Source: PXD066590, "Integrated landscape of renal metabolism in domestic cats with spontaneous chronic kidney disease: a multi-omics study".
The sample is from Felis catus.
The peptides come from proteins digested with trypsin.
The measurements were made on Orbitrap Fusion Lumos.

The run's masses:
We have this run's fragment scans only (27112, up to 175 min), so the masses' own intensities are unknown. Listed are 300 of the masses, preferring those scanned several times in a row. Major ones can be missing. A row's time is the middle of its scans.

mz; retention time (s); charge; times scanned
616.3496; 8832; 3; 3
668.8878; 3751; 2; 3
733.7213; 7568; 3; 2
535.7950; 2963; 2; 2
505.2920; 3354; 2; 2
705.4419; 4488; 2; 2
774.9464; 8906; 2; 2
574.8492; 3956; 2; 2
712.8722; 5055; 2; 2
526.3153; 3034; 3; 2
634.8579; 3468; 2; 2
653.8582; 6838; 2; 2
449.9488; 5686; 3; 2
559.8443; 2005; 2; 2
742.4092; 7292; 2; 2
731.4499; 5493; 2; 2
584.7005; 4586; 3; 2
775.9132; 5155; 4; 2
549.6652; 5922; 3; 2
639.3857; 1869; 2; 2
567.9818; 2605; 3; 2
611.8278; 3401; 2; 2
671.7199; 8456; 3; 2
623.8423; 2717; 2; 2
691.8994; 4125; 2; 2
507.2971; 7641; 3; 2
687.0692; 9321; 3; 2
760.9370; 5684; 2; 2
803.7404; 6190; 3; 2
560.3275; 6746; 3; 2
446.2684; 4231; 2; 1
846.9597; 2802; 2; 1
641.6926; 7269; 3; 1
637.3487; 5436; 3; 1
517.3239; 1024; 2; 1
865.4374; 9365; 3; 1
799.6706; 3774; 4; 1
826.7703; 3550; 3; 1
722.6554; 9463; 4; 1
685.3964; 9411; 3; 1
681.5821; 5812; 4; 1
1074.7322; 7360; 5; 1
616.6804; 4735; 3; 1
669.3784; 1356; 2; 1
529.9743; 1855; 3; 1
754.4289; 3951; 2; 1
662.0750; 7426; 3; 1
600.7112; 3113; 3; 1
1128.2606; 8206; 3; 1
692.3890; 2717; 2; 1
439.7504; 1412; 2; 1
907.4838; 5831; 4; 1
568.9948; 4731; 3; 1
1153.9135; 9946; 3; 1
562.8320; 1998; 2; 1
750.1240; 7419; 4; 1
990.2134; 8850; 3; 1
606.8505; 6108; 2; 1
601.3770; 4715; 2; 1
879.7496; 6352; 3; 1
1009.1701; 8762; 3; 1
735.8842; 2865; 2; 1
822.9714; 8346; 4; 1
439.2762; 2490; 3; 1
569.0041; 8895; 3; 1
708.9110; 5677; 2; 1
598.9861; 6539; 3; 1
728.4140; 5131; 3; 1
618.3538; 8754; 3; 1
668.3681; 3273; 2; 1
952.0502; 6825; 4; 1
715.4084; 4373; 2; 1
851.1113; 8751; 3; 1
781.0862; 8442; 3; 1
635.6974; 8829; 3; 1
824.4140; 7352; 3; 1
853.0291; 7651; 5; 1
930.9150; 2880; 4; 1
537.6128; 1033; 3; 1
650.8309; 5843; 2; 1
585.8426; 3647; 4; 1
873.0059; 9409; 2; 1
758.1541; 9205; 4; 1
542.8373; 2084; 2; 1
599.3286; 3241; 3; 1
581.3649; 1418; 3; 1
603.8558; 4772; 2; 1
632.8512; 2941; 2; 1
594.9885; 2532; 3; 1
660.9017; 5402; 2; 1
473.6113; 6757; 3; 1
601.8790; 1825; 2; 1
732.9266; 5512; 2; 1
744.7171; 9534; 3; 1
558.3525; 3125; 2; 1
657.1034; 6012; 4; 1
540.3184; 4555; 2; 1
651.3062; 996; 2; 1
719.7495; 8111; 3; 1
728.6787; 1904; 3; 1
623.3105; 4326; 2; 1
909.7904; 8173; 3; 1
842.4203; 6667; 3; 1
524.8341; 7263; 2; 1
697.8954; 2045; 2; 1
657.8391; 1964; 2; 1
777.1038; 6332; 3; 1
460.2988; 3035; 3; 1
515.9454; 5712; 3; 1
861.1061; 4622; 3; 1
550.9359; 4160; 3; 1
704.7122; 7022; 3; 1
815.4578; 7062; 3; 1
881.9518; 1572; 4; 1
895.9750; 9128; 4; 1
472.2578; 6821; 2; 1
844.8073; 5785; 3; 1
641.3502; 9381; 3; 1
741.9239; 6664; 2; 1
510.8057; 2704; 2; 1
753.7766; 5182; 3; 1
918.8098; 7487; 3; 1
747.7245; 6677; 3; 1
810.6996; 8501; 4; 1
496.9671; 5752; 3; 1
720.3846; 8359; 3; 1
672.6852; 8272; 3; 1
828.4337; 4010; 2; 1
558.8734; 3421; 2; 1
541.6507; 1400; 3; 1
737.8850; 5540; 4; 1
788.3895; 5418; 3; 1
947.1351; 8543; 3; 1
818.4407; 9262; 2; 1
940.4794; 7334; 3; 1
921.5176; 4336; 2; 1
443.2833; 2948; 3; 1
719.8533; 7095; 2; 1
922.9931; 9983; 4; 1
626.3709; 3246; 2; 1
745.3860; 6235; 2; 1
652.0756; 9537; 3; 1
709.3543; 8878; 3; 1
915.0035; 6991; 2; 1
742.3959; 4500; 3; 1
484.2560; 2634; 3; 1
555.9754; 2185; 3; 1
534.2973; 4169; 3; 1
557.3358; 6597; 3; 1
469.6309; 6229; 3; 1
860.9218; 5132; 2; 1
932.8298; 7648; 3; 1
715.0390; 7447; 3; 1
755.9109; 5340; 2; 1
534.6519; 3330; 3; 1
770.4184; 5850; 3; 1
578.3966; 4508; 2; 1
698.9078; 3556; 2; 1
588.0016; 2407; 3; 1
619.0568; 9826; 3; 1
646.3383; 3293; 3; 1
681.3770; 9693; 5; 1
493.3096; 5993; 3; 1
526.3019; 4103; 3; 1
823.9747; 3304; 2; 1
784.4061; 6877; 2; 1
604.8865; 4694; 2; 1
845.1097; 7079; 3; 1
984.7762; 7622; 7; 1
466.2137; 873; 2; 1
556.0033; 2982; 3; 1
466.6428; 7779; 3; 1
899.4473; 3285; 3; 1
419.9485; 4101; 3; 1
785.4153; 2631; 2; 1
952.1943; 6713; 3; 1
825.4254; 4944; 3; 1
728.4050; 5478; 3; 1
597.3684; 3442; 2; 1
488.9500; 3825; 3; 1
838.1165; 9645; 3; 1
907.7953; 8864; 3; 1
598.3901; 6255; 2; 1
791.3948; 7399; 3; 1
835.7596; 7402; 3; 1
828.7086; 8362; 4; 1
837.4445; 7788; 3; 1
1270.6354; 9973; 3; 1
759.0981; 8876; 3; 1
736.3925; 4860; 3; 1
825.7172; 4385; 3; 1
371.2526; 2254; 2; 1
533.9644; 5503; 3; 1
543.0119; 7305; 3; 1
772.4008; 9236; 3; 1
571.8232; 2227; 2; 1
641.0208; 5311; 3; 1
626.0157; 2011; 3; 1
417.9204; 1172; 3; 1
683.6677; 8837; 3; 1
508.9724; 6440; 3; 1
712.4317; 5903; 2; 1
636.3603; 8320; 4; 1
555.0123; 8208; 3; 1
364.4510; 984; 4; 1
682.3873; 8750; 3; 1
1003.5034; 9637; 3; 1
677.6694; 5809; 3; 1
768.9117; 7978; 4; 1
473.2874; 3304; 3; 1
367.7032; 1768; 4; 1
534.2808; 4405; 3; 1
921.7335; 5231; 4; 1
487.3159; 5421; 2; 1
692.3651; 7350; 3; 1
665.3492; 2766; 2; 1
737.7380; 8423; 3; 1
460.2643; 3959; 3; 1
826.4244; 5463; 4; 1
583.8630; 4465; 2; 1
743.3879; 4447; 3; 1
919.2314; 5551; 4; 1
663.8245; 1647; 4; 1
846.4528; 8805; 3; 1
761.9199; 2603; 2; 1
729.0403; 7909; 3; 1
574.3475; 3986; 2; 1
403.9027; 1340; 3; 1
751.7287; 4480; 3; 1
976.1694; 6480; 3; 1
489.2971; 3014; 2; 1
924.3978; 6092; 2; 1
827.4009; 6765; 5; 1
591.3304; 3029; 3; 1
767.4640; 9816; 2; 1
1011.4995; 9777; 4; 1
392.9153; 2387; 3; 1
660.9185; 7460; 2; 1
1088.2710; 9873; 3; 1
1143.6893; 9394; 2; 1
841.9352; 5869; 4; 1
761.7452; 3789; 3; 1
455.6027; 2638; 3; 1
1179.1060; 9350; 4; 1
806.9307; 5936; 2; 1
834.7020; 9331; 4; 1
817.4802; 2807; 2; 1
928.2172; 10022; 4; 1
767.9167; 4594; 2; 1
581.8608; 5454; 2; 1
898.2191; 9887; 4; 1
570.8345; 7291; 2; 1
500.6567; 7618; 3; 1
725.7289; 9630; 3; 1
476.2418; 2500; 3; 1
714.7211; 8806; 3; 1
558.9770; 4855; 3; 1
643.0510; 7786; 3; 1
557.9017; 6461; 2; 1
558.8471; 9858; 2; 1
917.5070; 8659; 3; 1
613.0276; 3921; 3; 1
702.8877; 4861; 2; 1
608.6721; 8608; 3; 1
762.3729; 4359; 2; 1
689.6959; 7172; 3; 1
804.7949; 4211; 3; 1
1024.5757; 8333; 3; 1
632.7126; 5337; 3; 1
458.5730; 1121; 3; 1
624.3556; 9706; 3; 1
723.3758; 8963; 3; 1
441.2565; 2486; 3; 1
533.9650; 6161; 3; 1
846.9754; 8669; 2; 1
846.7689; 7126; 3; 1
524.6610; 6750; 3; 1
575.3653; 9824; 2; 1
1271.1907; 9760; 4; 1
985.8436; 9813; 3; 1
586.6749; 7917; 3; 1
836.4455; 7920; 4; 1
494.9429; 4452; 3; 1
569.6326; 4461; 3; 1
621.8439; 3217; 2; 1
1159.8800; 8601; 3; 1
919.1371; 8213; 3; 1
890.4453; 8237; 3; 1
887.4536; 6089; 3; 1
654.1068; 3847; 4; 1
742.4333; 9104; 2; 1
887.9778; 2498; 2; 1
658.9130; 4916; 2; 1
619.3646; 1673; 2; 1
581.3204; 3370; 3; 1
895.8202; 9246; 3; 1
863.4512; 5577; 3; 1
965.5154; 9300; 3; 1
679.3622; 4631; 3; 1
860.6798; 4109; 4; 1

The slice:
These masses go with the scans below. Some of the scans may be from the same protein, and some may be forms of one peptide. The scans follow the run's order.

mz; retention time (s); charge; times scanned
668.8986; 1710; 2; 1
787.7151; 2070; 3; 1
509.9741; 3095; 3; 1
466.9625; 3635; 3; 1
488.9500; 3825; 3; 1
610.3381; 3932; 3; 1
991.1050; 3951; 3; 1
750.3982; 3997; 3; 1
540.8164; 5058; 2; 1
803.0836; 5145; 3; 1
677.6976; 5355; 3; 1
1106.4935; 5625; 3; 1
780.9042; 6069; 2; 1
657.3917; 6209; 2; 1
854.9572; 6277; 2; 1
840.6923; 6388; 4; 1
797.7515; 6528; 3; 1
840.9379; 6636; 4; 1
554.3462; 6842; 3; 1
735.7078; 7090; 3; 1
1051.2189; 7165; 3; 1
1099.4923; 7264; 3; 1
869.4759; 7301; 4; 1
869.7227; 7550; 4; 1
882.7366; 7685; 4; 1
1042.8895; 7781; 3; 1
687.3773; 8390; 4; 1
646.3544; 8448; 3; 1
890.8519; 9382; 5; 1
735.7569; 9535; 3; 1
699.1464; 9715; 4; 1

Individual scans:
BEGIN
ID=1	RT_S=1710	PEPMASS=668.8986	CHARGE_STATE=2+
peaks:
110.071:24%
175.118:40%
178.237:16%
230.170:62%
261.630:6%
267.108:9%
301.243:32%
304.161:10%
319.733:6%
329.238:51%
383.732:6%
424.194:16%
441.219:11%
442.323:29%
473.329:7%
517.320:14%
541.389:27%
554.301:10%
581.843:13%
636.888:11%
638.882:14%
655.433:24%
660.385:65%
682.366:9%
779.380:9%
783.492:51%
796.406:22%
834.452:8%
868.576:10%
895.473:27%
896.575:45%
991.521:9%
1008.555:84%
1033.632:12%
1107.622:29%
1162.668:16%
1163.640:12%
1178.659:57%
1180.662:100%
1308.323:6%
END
Peak labels: imm H (110.07); y1 (175.12); cleaved tag (230.17); internal HE (267.11); a1 (301.24); y2 (304.16); b1 (329.24); y3-NH3 (424.19); y3 (441.22); b2 (442.32); b7 2+ (517.32); b3 (541.39); y4 (554.30); b8 2+ (581.84); b4 (655.43); p-NH3 2+ (660.39); y5 (682.37); y6-NH3 (779.38); b5 (783.49); y6 (796.41); a6 (868.58); y7 (895.47); b6 (896.58); y8-NH3 (991.52); y8 (1008.56); b7 (1033.63); b8 (1162.67)
Matches:
  (tmt)-VLVNQLHER, almost certain
Protein: methylcrotonoyl-CoA carboxylase (MCCC2, A0ABI8ABF5)

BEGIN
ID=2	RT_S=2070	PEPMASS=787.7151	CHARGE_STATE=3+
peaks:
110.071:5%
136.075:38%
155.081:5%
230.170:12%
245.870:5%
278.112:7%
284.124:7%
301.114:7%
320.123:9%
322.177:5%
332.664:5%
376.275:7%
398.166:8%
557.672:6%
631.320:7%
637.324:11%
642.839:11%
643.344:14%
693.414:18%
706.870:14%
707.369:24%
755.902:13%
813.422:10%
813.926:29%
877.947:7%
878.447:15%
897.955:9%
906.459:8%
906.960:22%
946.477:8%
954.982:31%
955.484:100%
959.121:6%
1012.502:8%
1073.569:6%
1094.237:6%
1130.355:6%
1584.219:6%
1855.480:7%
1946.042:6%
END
Peak labels: none
Matches: not identified

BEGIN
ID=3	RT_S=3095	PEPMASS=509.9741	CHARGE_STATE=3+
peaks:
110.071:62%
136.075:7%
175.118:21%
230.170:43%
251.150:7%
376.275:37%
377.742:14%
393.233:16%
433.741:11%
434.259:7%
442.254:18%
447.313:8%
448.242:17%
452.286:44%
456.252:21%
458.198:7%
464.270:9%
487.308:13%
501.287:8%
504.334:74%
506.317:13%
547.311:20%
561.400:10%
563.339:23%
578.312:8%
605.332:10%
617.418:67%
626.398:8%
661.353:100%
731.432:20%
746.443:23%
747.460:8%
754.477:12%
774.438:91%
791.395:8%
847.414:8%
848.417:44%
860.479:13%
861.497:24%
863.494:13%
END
Peak labels: imm H (110.07); cleaved tag (230.17); internal LH (251.15); y1 (376.28); y4 2+ (377.74); b2 (448.24); b6 2+ (456.25); y2-NH3 (487.31); y2 (504.33); b3 (547.31); y3 (617.42); b4 (661.35); a5 (746.44); y4 (754.48); b5 (774.44)
Matches:
  (tmt)-SMVNLHIQK(tmt), almost certain
Protein: CDGSH iron-sulfur domain-containing protein 2 (CISD1, A0ABI7Z8T9)

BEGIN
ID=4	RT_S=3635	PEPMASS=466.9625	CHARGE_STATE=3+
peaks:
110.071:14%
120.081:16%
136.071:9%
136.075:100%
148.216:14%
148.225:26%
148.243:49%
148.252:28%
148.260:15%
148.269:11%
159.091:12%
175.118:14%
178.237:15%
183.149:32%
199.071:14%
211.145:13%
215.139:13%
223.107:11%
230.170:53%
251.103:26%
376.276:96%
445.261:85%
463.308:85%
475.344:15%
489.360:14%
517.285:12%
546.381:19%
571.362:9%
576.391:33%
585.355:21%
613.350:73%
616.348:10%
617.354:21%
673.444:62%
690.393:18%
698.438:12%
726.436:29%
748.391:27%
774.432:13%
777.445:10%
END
Peak labels: internal LP-CO (183.15); internal LP (211.15); cleaved tag (230.17); y1 (376.28); b2 (445.26); y2 (463.31); y3 (576.39); a4 (585.36); b4 (613.35); y4 (673.44); a5 (698.44); b5 (726.44)
Matches:
  (tmt)-SQPALPISK(tmt), almost certain
Protein: Lymphocyte specific protein 1 (LSP1, A0ABI7W3R6)

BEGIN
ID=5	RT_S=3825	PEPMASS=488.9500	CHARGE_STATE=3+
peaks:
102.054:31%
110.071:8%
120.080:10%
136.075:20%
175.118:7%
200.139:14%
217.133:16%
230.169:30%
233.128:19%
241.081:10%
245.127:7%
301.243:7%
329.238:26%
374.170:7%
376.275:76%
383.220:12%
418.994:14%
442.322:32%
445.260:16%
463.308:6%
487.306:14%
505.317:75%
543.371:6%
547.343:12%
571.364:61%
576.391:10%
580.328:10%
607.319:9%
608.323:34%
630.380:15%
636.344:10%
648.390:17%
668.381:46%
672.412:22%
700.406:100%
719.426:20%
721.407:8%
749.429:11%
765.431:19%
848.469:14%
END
Peak labels: imm E (102.05); imm Y (136.08); cleaved tag (230.17); a1 (301.24); b1 (329.24); y1 (376.28); y4 2+ (383.22); b2 (442.32); y2-H2O (487.31); y2 (505.32); a3 (543.37); b3 (571.36); y3 (668.38); a4 (672.41); b4 (700.41); y4 (765.43)
Matches:
  (tmt)-VLEEPYEK(tmt), almost certain
Protein: PDZ domain-containing protein (PDZK1, A0ABI7ZKX1)

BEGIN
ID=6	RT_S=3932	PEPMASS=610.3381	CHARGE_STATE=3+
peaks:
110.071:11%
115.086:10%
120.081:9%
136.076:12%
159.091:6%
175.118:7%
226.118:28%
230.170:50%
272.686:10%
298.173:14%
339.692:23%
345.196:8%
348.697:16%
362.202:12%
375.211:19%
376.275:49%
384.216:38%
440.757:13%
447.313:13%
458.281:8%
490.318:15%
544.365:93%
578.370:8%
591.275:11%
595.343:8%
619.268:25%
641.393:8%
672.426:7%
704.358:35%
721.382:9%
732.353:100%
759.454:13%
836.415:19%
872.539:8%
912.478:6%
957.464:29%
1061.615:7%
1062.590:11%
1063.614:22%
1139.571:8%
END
Peak labels: internal PQ (226.12); cleaved tag (230.17); y3 2+ (272.69); b1 (345.20); y1 (376.28); y2 (447.31); y3 (544.37); a4 (591.28); b4 (619.27); y4 (672.43); a5 (704.36); b5 (732.35); y5 (759.45); y6 (872.54); b7 (957.46); b9-H2O (1139.57)
Matches:
  (tmt)-DC(cam)GGLPQISQPAK(tmt), almost certain
Protein: N-myc downstream-regulated gene 1 protein (NDRG1, A0ABI7WCY6)

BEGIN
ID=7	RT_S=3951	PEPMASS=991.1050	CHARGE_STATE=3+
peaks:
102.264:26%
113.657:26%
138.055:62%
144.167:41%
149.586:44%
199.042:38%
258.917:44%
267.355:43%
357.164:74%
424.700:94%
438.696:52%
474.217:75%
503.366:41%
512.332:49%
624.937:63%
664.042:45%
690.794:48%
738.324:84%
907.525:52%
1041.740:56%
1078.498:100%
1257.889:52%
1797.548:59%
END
Peak labels: b4 2+ (357.16); b5 2+ (438.70); b6 2+ (474.22); b11 2+ (738.32); y9 (1078.50)
Matches:
  (tmt)-C(cam)HEGYALQDDGVSC(cam)APTVEYPC(cam)GR at M+1, about even
Protein: Coagulation factor VII (F7, A0ABI7Z6F5), if the peptide is right

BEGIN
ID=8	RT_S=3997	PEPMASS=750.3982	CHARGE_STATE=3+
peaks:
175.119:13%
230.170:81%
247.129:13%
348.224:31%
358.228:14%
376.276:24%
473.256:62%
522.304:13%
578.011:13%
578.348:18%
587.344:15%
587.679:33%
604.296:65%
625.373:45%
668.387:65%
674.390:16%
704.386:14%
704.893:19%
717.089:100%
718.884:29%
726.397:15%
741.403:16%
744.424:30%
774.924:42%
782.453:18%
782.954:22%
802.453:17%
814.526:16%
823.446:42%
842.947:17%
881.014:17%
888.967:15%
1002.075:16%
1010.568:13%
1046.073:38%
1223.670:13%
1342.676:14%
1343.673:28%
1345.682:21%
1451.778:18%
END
Peak labels: y1 (175.12); cleaved tag (230.17); y3 2+ (348.22); b1 (358.23); b2 (473.26); b3 (604.30); y11 2+ (726.40); y12 2+ (774.92); y13 2+ (823.45); y14 2+ (888.97); y8-NH3 (1223.67); y11 (1451.78)
Matches:
  (tmt)-QDMPPPGGYGPIDYK(tmt)R, highly likely
Protein: NADH dehydrogenase [ubiquinone] 1 alpha subcomplex subunit 13 (NDUFA13, A0ABI8AER6)

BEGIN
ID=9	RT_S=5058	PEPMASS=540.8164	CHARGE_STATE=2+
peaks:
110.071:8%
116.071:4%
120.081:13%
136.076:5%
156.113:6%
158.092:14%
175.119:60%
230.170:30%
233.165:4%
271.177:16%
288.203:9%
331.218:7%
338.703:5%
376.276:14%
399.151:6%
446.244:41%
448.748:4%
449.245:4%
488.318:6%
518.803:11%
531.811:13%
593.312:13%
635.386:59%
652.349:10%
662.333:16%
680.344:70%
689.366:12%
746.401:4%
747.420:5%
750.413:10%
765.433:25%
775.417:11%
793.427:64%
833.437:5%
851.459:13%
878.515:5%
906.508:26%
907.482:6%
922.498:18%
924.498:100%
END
Peak labels: imm F (120.08); y1-NH3 (158.09); y1 (175.12); cleaved tag (230.17); y2-NH3 (271.18); y2 (288.20); b1 (331.22); b2 (446.24); y4 (488.32); p-H2O 2+ (531.81); b3 (593.31); y5 (635.39); a4 (652.35); b4-H2O (662.33); b4 (680.34); y6 (750.41); a5 (765.43); b5-H2O (775.42); b5 (793.43); a6 (878.52); b6 (906.51)
Matches:
  (tmt)-TDFSILR, almost certain
Protein: methylcrotonoyl-CoA carboxylase (MCCC2, A0ABI8ABF5)

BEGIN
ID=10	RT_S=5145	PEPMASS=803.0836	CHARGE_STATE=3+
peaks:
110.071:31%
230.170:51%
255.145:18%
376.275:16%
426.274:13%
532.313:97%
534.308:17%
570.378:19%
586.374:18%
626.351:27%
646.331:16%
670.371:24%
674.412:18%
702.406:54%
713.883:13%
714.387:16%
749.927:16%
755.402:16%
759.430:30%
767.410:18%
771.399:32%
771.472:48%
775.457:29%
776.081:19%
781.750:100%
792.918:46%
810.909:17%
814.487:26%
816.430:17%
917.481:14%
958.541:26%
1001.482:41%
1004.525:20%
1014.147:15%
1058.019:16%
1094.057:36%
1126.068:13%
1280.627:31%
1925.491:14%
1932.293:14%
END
Peak labels: cleaved tag (230.17); y2-NH3 (255.15); b3 2+ (426.27); b5 2+ (532.31); y6-CH4SO (646.33); b7 2+ (670.37); b8 2+ (713.88); b8 2+ M+1 (714.39); b9-H2O 2+ (755.40); p-CH4SO 3+ (781.75); b10 2+ (792.92); y8-CH4SO (816.43); y9-CH4SO (917.48); y12-CH4SO (1280.63)
Matches:
  (tmt)-YK(tmt)TPDFESTGLYGAM(ox)PR, highly likely
Protein: Glycine amidinotransferase (GATM, A0ABI8A4C5)

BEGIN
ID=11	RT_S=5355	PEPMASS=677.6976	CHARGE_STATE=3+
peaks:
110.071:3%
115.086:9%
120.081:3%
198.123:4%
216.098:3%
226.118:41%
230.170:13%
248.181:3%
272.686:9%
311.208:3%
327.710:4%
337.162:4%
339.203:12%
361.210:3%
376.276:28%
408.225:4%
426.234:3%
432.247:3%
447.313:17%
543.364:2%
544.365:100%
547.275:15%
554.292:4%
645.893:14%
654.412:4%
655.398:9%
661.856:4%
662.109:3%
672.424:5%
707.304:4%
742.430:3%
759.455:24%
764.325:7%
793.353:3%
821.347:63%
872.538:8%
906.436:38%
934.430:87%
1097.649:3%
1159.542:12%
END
Relative to scan 6, the neutral mass is about 202.08 Da heavier. Recurring here: that scan's y1, y2, y3, y3 2+, y4, y5 and y6. Moved by the same mass: scan 6's b1 to 547.28 (b3 here), b4 to 821.35 (b6 here), b5 to 934.43 (b7 here), b7 to 1159.54 (b9 here).
Peak labels: internal PQ-CO (198.12); internal SQ (216.10); internal PQ (226.12); cleaved tag (230.17); y3 2+ (272.69); internal LPQ (339.20); b1 (361.21); y1 (376.28); internal PQIS (426.23); b2 (432.25); y2 (447.31); y3 (544.37); b3 (547.28); internal PQISQ (554.29); y4-H2O (654.41); y4-NH3 (655.40); y4 (672.42); b4 (707.30); y5-NH3 (742.43); y5 (759.46); b5 (764.33); a6 (793.35); b6 (821.35); y6 (872.54); a7 (906.44); b7 (934.43); y8 (1097.65); b9 (1159.54)
Matches:
  (tmt)-MADC(cam)GGLPQISQPAK(tmt), almost certain
Protein: N-myc downstream-regulated gene 1 protein (NDRG1, A0ABI7WCY6)

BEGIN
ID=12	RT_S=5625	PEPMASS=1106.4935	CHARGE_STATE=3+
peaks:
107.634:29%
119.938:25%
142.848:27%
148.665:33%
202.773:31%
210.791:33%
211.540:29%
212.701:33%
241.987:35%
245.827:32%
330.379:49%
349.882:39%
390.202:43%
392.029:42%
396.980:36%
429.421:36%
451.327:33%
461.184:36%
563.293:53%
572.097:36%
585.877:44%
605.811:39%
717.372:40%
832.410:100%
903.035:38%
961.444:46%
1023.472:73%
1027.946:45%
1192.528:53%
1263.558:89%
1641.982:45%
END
Peak labels: b1 (390.20); internal C(cam)VNS (461.18); y5 (563.29); b4 (717.37); b5 (832.41); b6 (961.44); y9 (1023.47); y19 2+ (1027.95); b8 (1192.53); b9 (1263.56)
Matches:
  (tmt)-C(cam)IDVDEC(cam)AAPSEPC(cam)GPGHLC(cam)VNSPGSFR, highly likely
Protein: Fibulin-1 (FBLN1, A0ABI7Y0U6)

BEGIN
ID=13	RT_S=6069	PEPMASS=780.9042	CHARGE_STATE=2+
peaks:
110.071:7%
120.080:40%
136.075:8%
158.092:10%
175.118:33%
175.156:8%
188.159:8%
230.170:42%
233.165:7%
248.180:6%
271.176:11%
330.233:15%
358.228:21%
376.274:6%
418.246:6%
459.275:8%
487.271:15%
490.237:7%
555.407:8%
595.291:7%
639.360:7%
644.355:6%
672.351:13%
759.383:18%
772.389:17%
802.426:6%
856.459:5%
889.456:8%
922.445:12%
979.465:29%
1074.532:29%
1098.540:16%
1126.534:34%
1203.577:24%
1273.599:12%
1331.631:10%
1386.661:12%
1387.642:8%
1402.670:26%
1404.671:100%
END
Peak labels: imm F (120.08); imm Y (136.08); y1-NH3 (158.09); y1 (175.12); cleaved tag (230.17); y2-NH3 (271.18); a1 (330.23); b1 (358.23); y3-NH3 (418.25); a2 (459.28); b2 (487.27); y5 (639.36); a4 (644.36); b4 (672.35); b5 (759.38); p-NH3 2+ (772.39); y6 (802.43); y7 (889.46); b6 (922.45); b7 (979.47); y9 (1074.53); a8 (1098.54); b8 (1126.53); y10 (1203.58); b9 (1273.60)
Matches:
  (tmt)-QEGQSYGFFLR, almost certain
Protein: PDZ domain-containing protein (PDZK1, A0ABI7ZKX1)

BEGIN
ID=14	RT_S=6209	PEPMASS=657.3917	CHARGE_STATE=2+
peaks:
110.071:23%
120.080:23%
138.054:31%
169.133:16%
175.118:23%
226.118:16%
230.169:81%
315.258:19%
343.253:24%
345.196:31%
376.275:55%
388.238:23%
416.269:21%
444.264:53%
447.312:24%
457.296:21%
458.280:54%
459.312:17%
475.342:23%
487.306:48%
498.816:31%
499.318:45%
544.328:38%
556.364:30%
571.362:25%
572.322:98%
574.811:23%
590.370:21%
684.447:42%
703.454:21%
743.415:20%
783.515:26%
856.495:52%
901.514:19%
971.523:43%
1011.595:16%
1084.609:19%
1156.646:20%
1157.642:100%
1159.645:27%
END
Peak labels: y1 (175.12); cleaved tag (230.17); a1 (315.26); b1 (343.25); b2 (458.28); b3 (571.36); b4 (684.45); y7 (743.42); b5 (783.52); y8 (856.50); y9 (971.52); b7 (1011.60)
Matches:
  (tmt)-IDILVNNAGR, almost certain
Protein: Dehydrogenase/reductase 7 (DHRS7, A0ABI7ZD10)

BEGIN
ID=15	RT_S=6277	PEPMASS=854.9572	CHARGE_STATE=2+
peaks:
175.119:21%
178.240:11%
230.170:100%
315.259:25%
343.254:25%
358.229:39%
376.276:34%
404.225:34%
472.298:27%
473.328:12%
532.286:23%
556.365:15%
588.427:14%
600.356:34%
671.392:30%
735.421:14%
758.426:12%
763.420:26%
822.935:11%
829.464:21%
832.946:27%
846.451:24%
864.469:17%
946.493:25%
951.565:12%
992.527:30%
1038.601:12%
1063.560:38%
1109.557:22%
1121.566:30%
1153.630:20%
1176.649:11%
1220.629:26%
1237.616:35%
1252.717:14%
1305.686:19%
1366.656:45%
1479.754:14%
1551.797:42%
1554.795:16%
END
Peak labels: y1 (175.12); cleaved tag (230.17); a1 (315.26); b1 (343.25); y4 (404.23); b2 (472.30); b3 (600.36); a4 (735.42); b4 (763.42); p-NH3 2+ (846.45); b5 (864.47); y9 (946.49); b6 (992.53); b7 (1063.56); y10 (1109.56); b8 (1176.65); y11 (1237.62); b9 (1305.69); y12 (1366.66)
Matches:
  (tmt)-LEQYTQAIETAGR, almost certain
Protein: Lymphocyte specific protein 1 (LSP1, A0ABI7W3R6)
Looks chimeric with: (tmt)-QVVDSAYEVIK(tmt) (2+, m/z 855.00): y1 (376.28); b3 (556.37); y3 (588.43); b4 (671.39); b5 (758.43); b6 (829.46); y6 (951.57); y7 (1038.60); b8 (1121.57); y8 (1153.63); b9 (1220.63)

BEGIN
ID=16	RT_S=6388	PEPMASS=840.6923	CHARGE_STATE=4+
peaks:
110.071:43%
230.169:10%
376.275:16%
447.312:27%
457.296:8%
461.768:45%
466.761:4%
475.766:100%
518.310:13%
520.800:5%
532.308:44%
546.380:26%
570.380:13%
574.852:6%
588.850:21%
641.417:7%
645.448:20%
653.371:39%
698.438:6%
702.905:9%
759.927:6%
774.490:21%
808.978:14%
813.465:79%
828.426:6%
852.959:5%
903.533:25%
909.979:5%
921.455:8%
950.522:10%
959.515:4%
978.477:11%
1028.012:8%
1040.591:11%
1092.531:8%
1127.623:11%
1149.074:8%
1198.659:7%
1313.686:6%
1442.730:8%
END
Peak labels: imm H (110.07); cleaved tag (230.17); y1 (376.28); y2 (447.31); b3 (457.30); b8-H2O 2+ (466.76); b8 2+ (475.77); y7 2+ (520.80); b9 2+ (532.31); y3 (546.38); b4 (570.38); b10 2+ (588.85); b5 (641.42); y4 (645.45); b11 2+ (653.37); b6 (698.44); b12 2+ (702.91); b13 2+ (759.93); y5 (774.49); b7 (813.47); y13 2+ (828.43); b15 2+ (852.96); y6 (903.53); b16 2+ (909.98); y15 2+ (921.46); b8 (950.52); b17 2+ (959.52); y16 2+ (978.48); y17 2+ (1028.01); y7 (1040.59); y18 2+ (1092.53); y8 (1127.62); y19 2+ (1149.07); y9 (1198.66); y10 (1313.69); y11 (1442.73)
Matches:
  (tmt)-AGVLAGDHLIEVNGENVEDASHEEVVAK(tmt), almost certain
Protein: PDZ domain-containing protein (PDZK1, A0ABI7ZKX1)

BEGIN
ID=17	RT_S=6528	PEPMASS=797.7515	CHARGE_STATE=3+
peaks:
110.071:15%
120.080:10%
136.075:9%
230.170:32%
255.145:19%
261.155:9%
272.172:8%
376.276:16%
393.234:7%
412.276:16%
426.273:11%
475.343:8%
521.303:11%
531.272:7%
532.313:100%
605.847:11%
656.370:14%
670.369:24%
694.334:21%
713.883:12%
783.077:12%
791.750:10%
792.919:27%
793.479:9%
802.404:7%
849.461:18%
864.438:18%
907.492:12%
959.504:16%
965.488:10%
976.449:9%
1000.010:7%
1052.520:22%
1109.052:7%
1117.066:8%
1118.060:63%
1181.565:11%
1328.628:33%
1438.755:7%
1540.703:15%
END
Relative to scan 10, the neutral mass is about 16.00 Da lighter. Shared peaks include scan 10's b3 2+, b5 2+, b7 2+, b8 2+ and b10 2+.
Peak labels: imm F (120.08); imm Y (136.08); cleaved tag (230.17); y2-NH3 (255.15); y2 (272.17); b1 (393.23); b3 2+ (426.27); y5 (531.27); b5 2+ (532.31); b6 2+ (605.85); b7 2+ (670.37); y6 (694.33); b8 2+ (713.88); p-H2O 3+ (791.75); b10 2+ (792.92); b11 2+ (849.46); y8 (864.44); b13 2+ (959.50); y9 (965.49); y16 2+ (1000.01); y10 (1052.52); y11 (1181.57); y12 (1328.63); y14 (1540.70)
Matches:
  (tmt)-YK(tmt)TPDFESTGLYGAMPR, almost certain
Protein: Glycine amidinotransferase (GATM, A0ABI8A4C5)

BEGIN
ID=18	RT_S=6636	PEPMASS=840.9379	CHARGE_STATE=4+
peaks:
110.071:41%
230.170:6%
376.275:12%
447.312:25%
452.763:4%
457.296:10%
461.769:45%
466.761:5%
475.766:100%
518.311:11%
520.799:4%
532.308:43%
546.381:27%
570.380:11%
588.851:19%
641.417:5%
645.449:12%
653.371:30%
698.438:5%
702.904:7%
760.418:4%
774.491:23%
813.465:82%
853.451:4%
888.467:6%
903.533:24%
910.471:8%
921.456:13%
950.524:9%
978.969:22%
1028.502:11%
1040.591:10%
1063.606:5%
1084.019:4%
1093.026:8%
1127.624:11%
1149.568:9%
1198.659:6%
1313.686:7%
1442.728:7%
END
Compared with scan 16, the neutral mass is about 0.98 Da heavier. Recurring here: that scan's y6, y7, y7 2+, y8, y9, y10, y11 and y15 2+. Shifted by that mass, divided by the ion's charge: that scan's b13 2+ to 760.42, b15 2+ to 853.45, b16 2+ to 910.47, y16 2+ to 978.97, y17 2+ to 1028.50.
Peak labels: imm H (110.07); cleaved tag (230.17); y1 (376.28); y2 (447.31); b3 (457.30); b8-H2O 2+ (466.76); b8 2+ (475.77); y7 2+ (520.80); b9 2+ (532.31); y3 (546.38); b4 (570.38); b10 2+ (588.85); b5 (641.42); y4 (645.45); b11 2+ (653.37); b6 (698.44); b12 2+ (702.90); b13 2+ (760.42); y5 (774.49); b7 (813.47); b15 2+ (853.45); y6 (903.53); b16 2+ (910.47); y15 2+ (921.46); b8 (950.52); y16 2+ (978.97); y17 2+ (1028.50); y7 (1040.59); b9 (1063.61); y18-H2O 2+ (1084.02); y18 2+ (1093.03); y8 (1127.62); y19 2+ (1149.57); y9 (1198.66); y10 (1313.69); y11 (1442.73)
Matches:
  (tmt)-AGVLAGDHLIEVN(deam)GENVEDASHEEVVAK(tmt), almost certain
Protein: PDZ domain-containing protein (PDZK1, A0ABI7ZKX1)

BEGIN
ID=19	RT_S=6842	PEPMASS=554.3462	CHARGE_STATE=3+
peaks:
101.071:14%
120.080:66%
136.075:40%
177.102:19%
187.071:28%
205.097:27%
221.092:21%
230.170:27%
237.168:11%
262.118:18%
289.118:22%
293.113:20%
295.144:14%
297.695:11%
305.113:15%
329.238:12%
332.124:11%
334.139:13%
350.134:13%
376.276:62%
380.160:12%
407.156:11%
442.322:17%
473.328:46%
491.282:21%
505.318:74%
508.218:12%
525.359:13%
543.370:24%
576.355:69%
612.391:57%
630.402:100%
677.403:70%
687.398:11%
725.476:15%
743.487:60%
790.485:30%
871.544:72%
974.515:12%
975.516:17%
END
Peak labels: imm Q (101.07); cleaved tag (230.17); b1 (329.24); y1 (376.28); b2 (442.32); y2 (505.32); b3-H2O (525.36); b3 (543.37); y3 (576.36); b4-H2O (612.39); b4 (630.40); y4 (677.40); b5-H2O (725.48); b5 (743.49); y5 (790.49); b6 (871.54)
Matches:
  (tmt)-VITSLQLTAEK(tmt), almost certain
Protein: Peroxiredoxin-6 (PRDX6, A0ABI7WDJ7)

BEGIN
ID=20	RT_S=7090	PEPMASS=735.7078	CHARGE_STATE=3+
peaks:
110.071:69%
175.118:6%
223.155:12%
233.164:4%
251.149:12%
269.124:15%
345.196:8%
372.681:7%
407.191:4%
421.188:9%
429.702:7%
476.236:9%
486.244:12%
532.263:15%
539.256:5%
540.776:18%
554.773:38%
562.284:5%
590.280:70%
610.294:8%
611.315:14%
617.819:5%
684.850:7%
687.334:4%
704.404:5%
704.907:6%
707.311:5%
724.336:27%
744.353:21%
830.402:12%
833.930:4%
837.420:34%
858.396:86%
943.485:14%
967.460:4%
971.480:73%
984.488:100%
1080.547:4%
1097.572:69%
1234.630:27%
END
Peak labels: imm H (110.07); y1 (175.12); internal LH-CO (223.16); internal LH (251.15); internal NPG (269.12); b1 (345.20); b2 (476.24); y4 (539.26); y9-NH3 2+ (540.78); b8 2+ (554.77); a3 (562.28); b3 (590.28); y5 (610.29); b9 2+ (611.32); y10 2+ (617.82); b10 2+ (684.85); b4 (687.33); y6-NH3 (707.31); y6 (724.34); b5 (744.35); a6 (830.40); b13 2+ (833.93); y7 (837.42); b6 (858.40); a7 (943.49); y8-NH3 (967.46); b7 (971.48); y8 (984.49); y9-NH3 (1080.55); y9 (1097.57); y10 (1234.63)
Matches:
  (tmt)-DMNPGNLHLFINAYNSR, almost certain
Protein: N-myc downstream-regulated gene 1 protein (NDRG1, A0ABI7WCY6)

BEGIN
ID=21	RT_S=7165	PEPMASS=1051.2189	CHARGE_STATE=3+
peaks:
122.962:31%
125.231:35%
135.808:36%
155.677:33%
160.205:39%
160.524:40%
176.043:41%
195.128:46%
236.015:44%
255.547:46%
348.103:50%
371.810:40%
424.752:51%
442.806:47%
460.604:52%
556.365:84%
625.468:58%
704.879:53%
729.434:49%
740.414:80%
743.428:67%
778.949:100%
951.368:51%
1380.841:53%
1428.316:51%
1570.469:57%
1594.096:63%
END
Peak labels: b4 2+ (442.81); b6 2+ (556.37); b9 2+ (743.43); b10 2+ (778.95)
Matches:
  (tmt)-K(tmt)IPSLNVDC(cam)AVLDC(cam)EDGVAM(ox)NK(tmt), about even
Protein: Citramalyl-CoA lyase (CLYBL, A0ABI7WN51), if the peptide is right

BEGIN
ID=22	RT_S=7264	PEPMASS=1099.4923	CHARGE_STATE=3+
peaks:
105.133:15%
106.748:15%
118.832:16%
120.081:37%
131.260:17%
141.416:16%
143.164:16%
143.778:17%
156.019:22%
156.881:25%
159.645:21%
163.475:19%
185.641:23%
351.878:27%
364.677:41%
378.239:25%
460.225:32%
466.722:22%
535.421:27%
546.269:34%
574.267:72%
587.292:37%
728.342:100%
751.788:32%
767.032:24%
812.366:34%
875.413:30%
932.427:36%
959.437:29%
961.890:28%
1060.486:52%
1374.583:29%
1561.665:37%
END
Peak labels: none
Matches: no peptide assigned

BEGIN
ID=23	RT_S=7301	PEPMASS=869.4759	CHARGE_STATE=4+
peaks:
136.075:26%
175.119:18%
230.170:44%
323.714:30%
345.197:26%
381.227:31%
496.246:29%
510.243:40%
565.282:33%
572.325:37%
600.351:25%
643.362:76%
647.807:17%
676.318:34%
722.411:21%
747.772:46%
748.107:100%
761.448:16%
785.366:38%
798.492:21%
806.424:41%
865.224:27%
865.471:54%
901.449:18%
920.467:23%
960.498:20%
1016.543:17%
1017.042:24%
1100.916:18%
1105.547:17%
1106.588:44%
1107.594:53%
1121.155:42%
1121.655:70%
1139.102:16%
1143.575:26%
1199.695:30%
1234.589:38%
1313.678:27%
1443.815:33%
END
Peak labels: imm Y (136.08); y1 (175.12); cleaved tag (230.17); y3 2+ (323.71); b1 (345.20); y4 2+ (381.23); b3 (572.33); y8 2+ (600.35); b4 (643.36); y10 2+ (722.41); y15 3+ (747.77); y15 3+ M+1 (748.11); y4 (761.45); internal PTEK(tmt)L (798.49); b5 (806.42); p-NH3 4+ (865.22); p-NH3 4+ M+1 (865.47); b6 (920.47); b14 2+ (1016.54); b14 2+ M+1 (1017.04); b8 (1105.55); y15 2+ (1121.16); y15 2+ M+1 (1121.66); y8 (1199.70); b9 (1234.59); y10 (1443.82)
Matches:
  (tmt)-DINAYNGQEPTEK(tmt)LPFPIIDDK(tmt)NR, almost certain
Protein: Peroxiredoxin-6 (PRDX6, A0ABI7WDJ7)
Looks chimeric with: (tmt)-GYDYGPHFQGILEANLEGNAGR (3+, m/z 869.77): b3 (565.28); b5 (785.37); y9 (901.45); y11 (1143.58); y13 (1313.68)

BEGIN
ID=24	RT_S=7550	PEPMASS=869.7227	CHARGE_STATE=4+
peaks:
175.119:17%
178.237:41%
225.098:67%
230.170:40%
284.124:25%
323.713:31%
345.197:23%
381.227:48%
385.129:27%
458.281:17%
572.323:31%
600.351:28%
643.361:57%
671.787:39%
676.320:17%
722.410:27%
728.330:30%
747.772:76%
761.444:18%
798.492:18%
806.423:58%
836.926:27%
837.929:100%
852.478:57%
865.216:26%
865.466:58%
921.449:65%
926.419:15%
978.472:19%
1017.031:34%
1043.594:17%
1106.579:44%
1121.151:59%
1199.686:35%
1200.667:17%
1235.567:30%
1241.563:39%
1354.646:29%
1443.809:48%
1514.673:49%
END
Compared with scan 23, this peptide measures about 0.99 Da heavier. Recurring here: that scan's y4, y4 2+, y8, y8 2+, y10, y10 2+, y15 2+ and y15 3+. Shifted by that mass, divided by the ion's charge: that scan's b6 to 921.45, b9 to 1235.57, b14 2+ to 1017.03.
Peak labels: y1 (175.12); cleaved tag (230.17); y3 2+ (323.71); b1 (345.20); y4 2+ (381.23); b2 (458.28); b3 (572.32); y8 2+ (600.35); b4 (643.36); y10 2+ (722.41); y15 3+ (747.77); y4 (761.44); internal PTEK(tmt)L (798.49); b5 (806.42); y18 3+ (852.48); p-H2O 4+ (865.22); p-NH3 4+ (865.47); b6 (921.45); b7 (978.47); b14 2+ (1017.03); y15 2+ (1121.15); y8 (1199.69); b9 (1235.57); y10 (1443.81)
Matches:
  (tmt)-DINAYN(deam)GQEPTEK(tmt)LPFPIIDDK(tmt)NR, almost certain
Protein: Peroxiredoxin-6 (PRDX6, A0ABI7WDJ7)

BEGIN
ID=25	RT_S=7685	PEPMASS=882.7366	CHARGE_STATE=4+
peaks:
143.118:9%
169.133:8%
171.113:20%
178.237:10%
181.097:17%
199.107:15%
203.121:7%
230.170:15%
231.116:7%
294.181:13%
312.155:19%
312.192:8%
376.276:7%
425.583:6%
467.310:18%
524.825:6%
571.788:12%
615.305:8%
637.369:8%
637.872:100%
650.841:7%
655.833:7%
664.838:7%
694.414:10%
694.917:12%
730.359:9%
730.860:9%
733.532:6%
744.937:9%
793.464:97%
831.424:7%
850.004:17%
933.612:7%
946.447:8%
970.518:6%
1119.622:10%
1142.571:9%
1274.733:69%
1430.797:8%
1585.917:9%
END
Peak labels: a2 (143.12); b2 (171.11); internal TP-H2O (181.10); internal TP (199.11); internal VM-CO (203.12); cleaved tag (230.17); internal VM (231.12); internal LPT-H2O (294.18); internal PVD (312.16); internal LPT (312.19); y1 (376.28); y7 3+ (425.58); y4 2+ (467.31); y5 2+ (524.83); y7 2+ (637.87); y8 2+ (694.41); y8 2+ M+1 (694.92); y2 (733.53); y9 2+ (744.94); y10 2+ (793.46); y11 2+ (850.00); y4 (933.61); internal PVDWK(tmt)D (970.52); y7 (1274.73); y10 (1585.92)
Matches:
  VATPVDWK(tmt)DGDSVMVLPTIPEDEAK(tmt)K(tmt), highly likely
Protein: Peroxiredoxin-6 (PRDX6, A0ABI7WDJ7)

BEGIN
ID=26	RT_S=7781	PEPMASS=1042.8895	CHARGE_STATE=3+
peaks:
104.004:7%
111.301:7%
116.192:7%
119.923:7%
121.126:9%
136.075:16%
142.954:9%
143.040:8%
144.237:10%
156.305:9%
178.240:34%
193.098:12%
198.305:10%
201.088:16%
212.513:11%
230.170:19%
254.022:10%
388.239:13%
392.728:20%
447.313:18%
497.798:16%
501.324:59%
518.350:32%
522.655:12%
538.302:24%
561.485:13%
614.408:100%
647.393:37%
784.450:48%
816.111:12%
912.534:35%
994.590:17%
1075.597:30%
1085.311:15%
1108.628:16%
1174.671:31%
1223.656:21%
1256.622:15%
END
Peak labels: none
Matches: unassigned
A peptide near this m/z would explain some peaks: (tmt)-TGLIPSNYVAEQAESIDNPLHEAAK(tmt) (3+, m/z 1042.55): b2 (388.24); y2 (447.31); b3 (501.32); y3 (518.35); b4 (614.41); y4 (647.39); y5 (784.45); b7 (912.53); y7 (994.59); b8 (1075.60); y8 (1108.63); b9 (1174.67); y9 (1223.66)

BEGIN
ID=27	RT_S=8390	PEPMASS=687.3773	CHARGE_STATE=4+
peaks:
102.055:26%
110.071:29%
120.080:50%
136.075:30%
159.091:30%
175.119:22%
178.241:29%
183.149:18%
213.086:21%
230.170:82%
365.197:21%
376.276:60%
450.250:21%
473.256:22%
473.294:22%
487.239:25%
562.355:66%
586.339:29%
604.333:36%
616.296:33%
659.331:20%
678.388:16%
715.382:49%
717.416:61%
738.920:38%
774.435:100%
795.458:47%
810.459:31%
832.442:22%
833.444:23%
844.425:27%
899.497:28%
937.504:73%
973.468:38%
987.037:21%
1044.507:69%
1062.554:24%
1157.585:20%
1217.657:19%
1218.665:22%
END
Peak labels: imm E (102.06); imm W (159.09); internal PD (213.09); cleaved tag (230.17); y1 (376.28); b2 (473.26); internal K(tmt)D (473.29); y2 (562.36); b3 (586.34); internal MK(tmt)D (604.33); b4 (715.38); internal IMK(tmt)D (717.42); y8 2+ (738.92); y4 (774.44); y9 2+ (795.46); b5 (844.43); b12 2+ (937.50); b6 (973.47); b13 2+ (987.04); b7 (1044.51); b8 (1157.59)
Matches:
  (tmt)-ENLEEEAIIMK(tmt)DVPDWK(tmt), almost certain
Protein: NADH dehydrogenase [ubiquinone] 1 alpha subcomplex subunit 13 (NDUFA13, A0ABI8AER6)

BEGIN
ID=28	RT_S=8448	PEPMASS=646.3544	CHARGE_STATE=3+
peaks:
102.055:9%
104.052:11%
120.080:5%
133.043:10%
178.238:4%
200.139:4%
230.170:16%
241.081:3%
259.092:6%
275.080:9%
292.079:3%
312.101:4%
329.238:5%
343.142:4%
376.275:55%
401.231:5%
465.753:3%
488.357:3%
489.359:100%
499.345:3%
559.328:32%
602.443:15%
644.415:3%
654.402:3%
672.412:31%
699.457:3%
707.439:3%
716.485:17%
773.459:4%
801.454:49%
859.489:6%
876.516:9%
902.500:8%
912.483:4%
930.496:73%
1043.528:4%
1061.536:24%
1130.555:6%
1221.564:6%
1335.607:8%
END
Peak labels: imm E (102.06); imm M (104.05); imm C(cam) (133.04); cleaved tag (230.17); internal EE-H2O (241.08); internal EE (259.09); internal C(cam)N (275.08); internal MC(cam) (292.08); b1 (329.24); y1 (376.28); y2 (489.36); b3 (559.33); y3 (602.44); a4 (644.42); b4-H2O (654.40); b4 (672.41); y4-NH3 (699.46); y4 (716.49); a5 (773.46); b5 (801.45); y5-NH3 (859.49); y5 (876.52); a6 (902.50); b6-H2O (912.48); b6 (930.50); b7-H2O (1043.53); b7 (1061.54); b8 (1221.56); b9 (1335.61)
Matches:
  (tmt)-VTEIEEMC(cam)NILK(tmt), almost certain
Protein: Glycine amidinotransferase (GATM, A0ABI8A4C5)

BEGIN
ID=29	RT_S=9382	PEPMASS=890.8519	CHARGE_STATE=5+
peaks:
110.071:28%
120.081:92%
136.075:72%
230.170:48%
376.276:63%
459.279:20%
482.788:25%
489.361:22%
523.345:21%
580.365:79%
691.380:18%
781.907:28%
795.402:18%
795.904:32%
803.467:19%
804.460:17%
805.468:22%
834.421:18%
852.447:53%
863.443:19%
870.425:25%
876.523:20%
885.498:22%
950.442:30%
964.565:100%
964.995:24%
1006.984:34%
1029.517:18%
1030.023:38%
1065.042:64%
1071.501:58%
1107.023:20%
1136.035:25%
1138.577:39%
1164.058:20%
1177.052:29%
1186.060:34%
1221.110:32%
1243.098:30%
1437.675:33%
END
Peak labels: imm F (120.08); imm Y (136.08); cleaved tag (230.17); y1 (376.28); y7 2+ (482.79); y2 (523.35); y3 (580.37); b5 (863.44); b12 2+ (870.43); b13 2+ (950.44); y7 (964.57); b14 2+ (1006.98); b15 2+ (1071.50); b16 2+ (1107.02); b18-H2O 2+ (1177.05); b18 2+ (1186.06); b22 2+ (1437.68)
Matches:
  (tmt)-YLNQDYEALRDEC(cam)LEAGTLFQDPSFPAIPSSLGFK(tmt), highly likely
Protein: Calpain-2 catalytic subunit (CAPN2, A0ABI7WJN4)

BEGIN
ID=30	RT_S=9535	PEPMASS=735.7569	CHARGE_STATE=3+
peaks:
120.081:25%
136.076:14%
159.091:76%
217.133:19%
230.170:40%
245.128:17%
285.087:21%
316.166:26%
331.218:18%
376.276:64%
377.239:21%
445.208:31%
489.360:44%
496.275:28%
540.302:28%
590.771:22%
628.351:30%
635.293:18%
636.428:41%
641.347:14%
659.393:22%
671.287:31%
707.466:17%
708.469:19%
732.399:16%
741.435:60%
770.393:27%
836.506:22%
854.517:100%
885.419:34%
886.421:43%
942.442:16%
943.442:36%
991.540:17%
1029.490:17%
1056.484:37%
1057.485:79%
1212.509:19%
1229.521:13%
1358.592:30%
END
Peak labels: imm F (120.08); cleaved tag (230.17); internal PFA (316.17); b1 (331.22); y1 (376.28); internal PFAE (445.21); y2 (489.36); b4 (628.35); y3 (636.43); y4 (707.47); b5 (741.44); y5 (836.51); b6 (854.52)
Matches:
  (tmt)-TPEALLPFAEAEAFLK(tmt), almost certain
Protein: MAP7 domain containing 1 (MAP7D1, A0ABI7YBN2)

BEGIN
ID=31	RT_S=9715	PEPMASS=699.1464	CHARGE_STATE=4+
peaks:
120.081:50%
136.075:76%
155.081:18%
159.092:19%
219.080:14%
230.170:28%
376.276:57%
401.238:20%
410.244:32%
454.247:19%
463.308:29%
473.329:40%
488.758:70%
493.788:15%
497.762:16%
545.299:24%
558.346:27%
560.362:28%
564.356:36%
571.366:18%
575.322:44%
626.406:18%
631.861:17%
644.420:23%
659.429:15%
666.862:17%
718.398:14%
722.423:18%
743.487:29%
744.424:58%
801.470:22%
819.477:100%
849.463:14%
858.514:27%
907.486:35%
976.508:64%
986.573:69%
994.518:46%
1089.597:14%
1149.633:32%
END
Peak labels: imm Y (136.08); internal PG (155.08); cleaved tag (230.17); y1 (376.28); y6-H2O 2+ (401.24); y6 2+ (410.24); y2 (463.31); y3 (564.36); b4-H2O (626.41); b4 (644.42); y5 (722.42); b5 (743.49); y6-H2O (801.47); y6 (819.48); b6 (858.51); b7 (986.57); b8 (1149.63)
Matches:
  (tmt)-ILTSVDQYLELVGNSLPGTTSK(tmt), highly likely
Protein: PH domain-containing protein (NIBAN2, A0ABI7ZUD5)

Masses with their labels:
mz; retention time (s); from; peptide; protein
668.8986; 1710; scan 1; (tmt)-VLVNQLHER; MCCC2
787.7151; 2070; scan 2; unlabelled; -
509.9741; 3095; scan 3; (tmt)-SMVNLHIQK(tmt); CISD1
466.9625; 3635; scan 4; (tmt)-SQPALPISK(tmt); LSP1
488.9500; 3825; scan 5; (tmt)-VLEEPYEK(tmt); PDZK1
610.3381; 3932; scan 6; (tmt)-DC(cam)GGLPQISQPAK(tmt); NDRG1
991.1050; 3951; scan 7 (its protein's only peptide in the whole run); (tmt)-C(cam)HEGYALQDDGVSC(cam)APTVEYPC(cam)GR at M+1 (uncertain); Coagulation factor VII (A0ABI7Z6F5), if the peptide is right (rests on one peptide)
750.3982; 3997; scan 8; (tmt)-QDMPPPGGYGPIDYK(tmt)R; NDUFA13
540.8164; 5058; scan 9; (tmt)-TDFSILR; MCCC2
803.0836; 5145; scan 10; (tmt)-YK(tmt)TPDFESTGLYGAM(ox)PR; GATM
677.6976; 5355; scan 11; (tmt)-MADC(cam)GGLPQISQPAK(tmt); NDRG1
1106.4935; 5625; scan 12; (tmt)-C(cam)IDVDEC(cam)AAPSEPC(cam)GPGHLC(cam)VNSPGSFR; FBLN1
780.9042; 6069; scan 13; (tmt)-QEGQSYGFFLR; PDZK1
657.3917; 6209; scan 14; (tmt)-IDILVNNAGR; DHRS7
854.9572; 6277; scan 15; (tmt)-LEQYTQAIETAGR; LSP1
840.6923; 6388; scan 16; (tmt)-AGVLAGDHLIEVNGENVEDASHEEVVAK(tmt); PDZK1
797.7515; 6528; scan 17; (tmt)-YK(tmt)TPDFESTGLYGAMPR; GATM
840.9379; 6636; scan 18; (tmt)-AGVLAGDHLIEVN(deam)GENVEDASHEEVVAK(tmt); PDZK1
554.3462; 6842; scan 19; (tmt)-VITSLQLTAEK(tmt); PRDX6
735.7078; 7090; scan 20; (tmt)-DMNPGNLHLFINAYNSR; NDRG1
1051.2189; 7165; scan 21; (tmt)-K(tmt)IPSLNVDC(cam)AVLDC(cam)EDGVAM(ox)NK(tmt) (uncertain); CLYBL, if the peptide is right
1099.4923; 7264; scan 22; unlabelled; -
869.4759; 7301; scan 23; (tmt)-DINAYNGQEPTEK(tmt)LPFPIIDDK(tmt)NR; PRDX6
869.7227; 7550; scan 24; (tmt)-DINAYN(deam)GQEPTEK(tmt)LPFPIIDDK(tmt)NR; PRDX6
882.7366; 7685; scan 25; VATPVDWK(tmt)DGDSVMVLPTIPEDEAK(tmt)K(tmt); PRDX6
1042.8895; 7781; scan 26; unlabelled; -
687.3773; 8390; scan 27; (tmt)-ENLEEEAIIMK(tmt)DVPDWK(tmt); NDUFA13
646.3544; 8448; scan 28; (tmt)-VTEIEEMC(cam)NILK(tmt); GATM
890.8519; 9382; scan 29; (tmt)-YLNQDYEALRDEC(cam)LEAGTLFQDPSFPAIPSSLGFK(tmt); CAPN2
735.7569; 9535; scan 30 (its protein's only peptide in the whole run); (tmt)-TPEALLPFAEAEAFLK(tmt); MAP7D1 (rests on one peptide)
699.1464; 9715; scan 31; (tmt)-ILTSVDQYLELVGNSLPGTTSK(tmt); NIBAN2

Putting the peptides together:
- Scans 1 and 9: 2 peptides of methylcrotonoyl-CoA carboxylase (MCCC2, A0ABI8ABF5). These scans cover residues 51-59 and 598-604 of its 605 residues.
- Scans 4 and 15: 2 peptides of Lymphocyte specific protein 1 (LSP1, A0ABI7W3R6). These scans cover residues 227-235 and 240-252 of its 348 residues.
- Scans 5, 13, 16 and 18: 3 peptides of PDZ domain-containing protein (PDZK1, A0ABI7ZKX1). These scans cover residues 90-100, 247-274 and 504-511 of its 592 residues.
- Scans 6, 11 and 20: 3 peptides of N-myc downstream-regulated gene 1 protein (NDRG1, A0ABI7WCY6). These scans cover residues 267-283 and 335-349 of its 433 residues.
- Scans 8 and 27: 2 peptides of NADH dehydrogenase [ubiquinone] 1 alpha subcomplex subunit 13 (NDUFA13, A0ABI8AER6). These scans cover residues 8-23 and 89-105 of its 118 residues.
- Scans 10, 17 and 28: 2 peptides of Glycine amidinotransferase (GATM, A0ABI8A4C5). These scans cover residues 156-167 and 185-201 of its 455 residues.
- Scans 19, 23, 24 and 25: 3 peptides of Peroxiredoxin-6 (PRDX6, A0ABI7WDJ7). These scans cover residues 85-108, 163-173 and 175-200 of its 224 residues.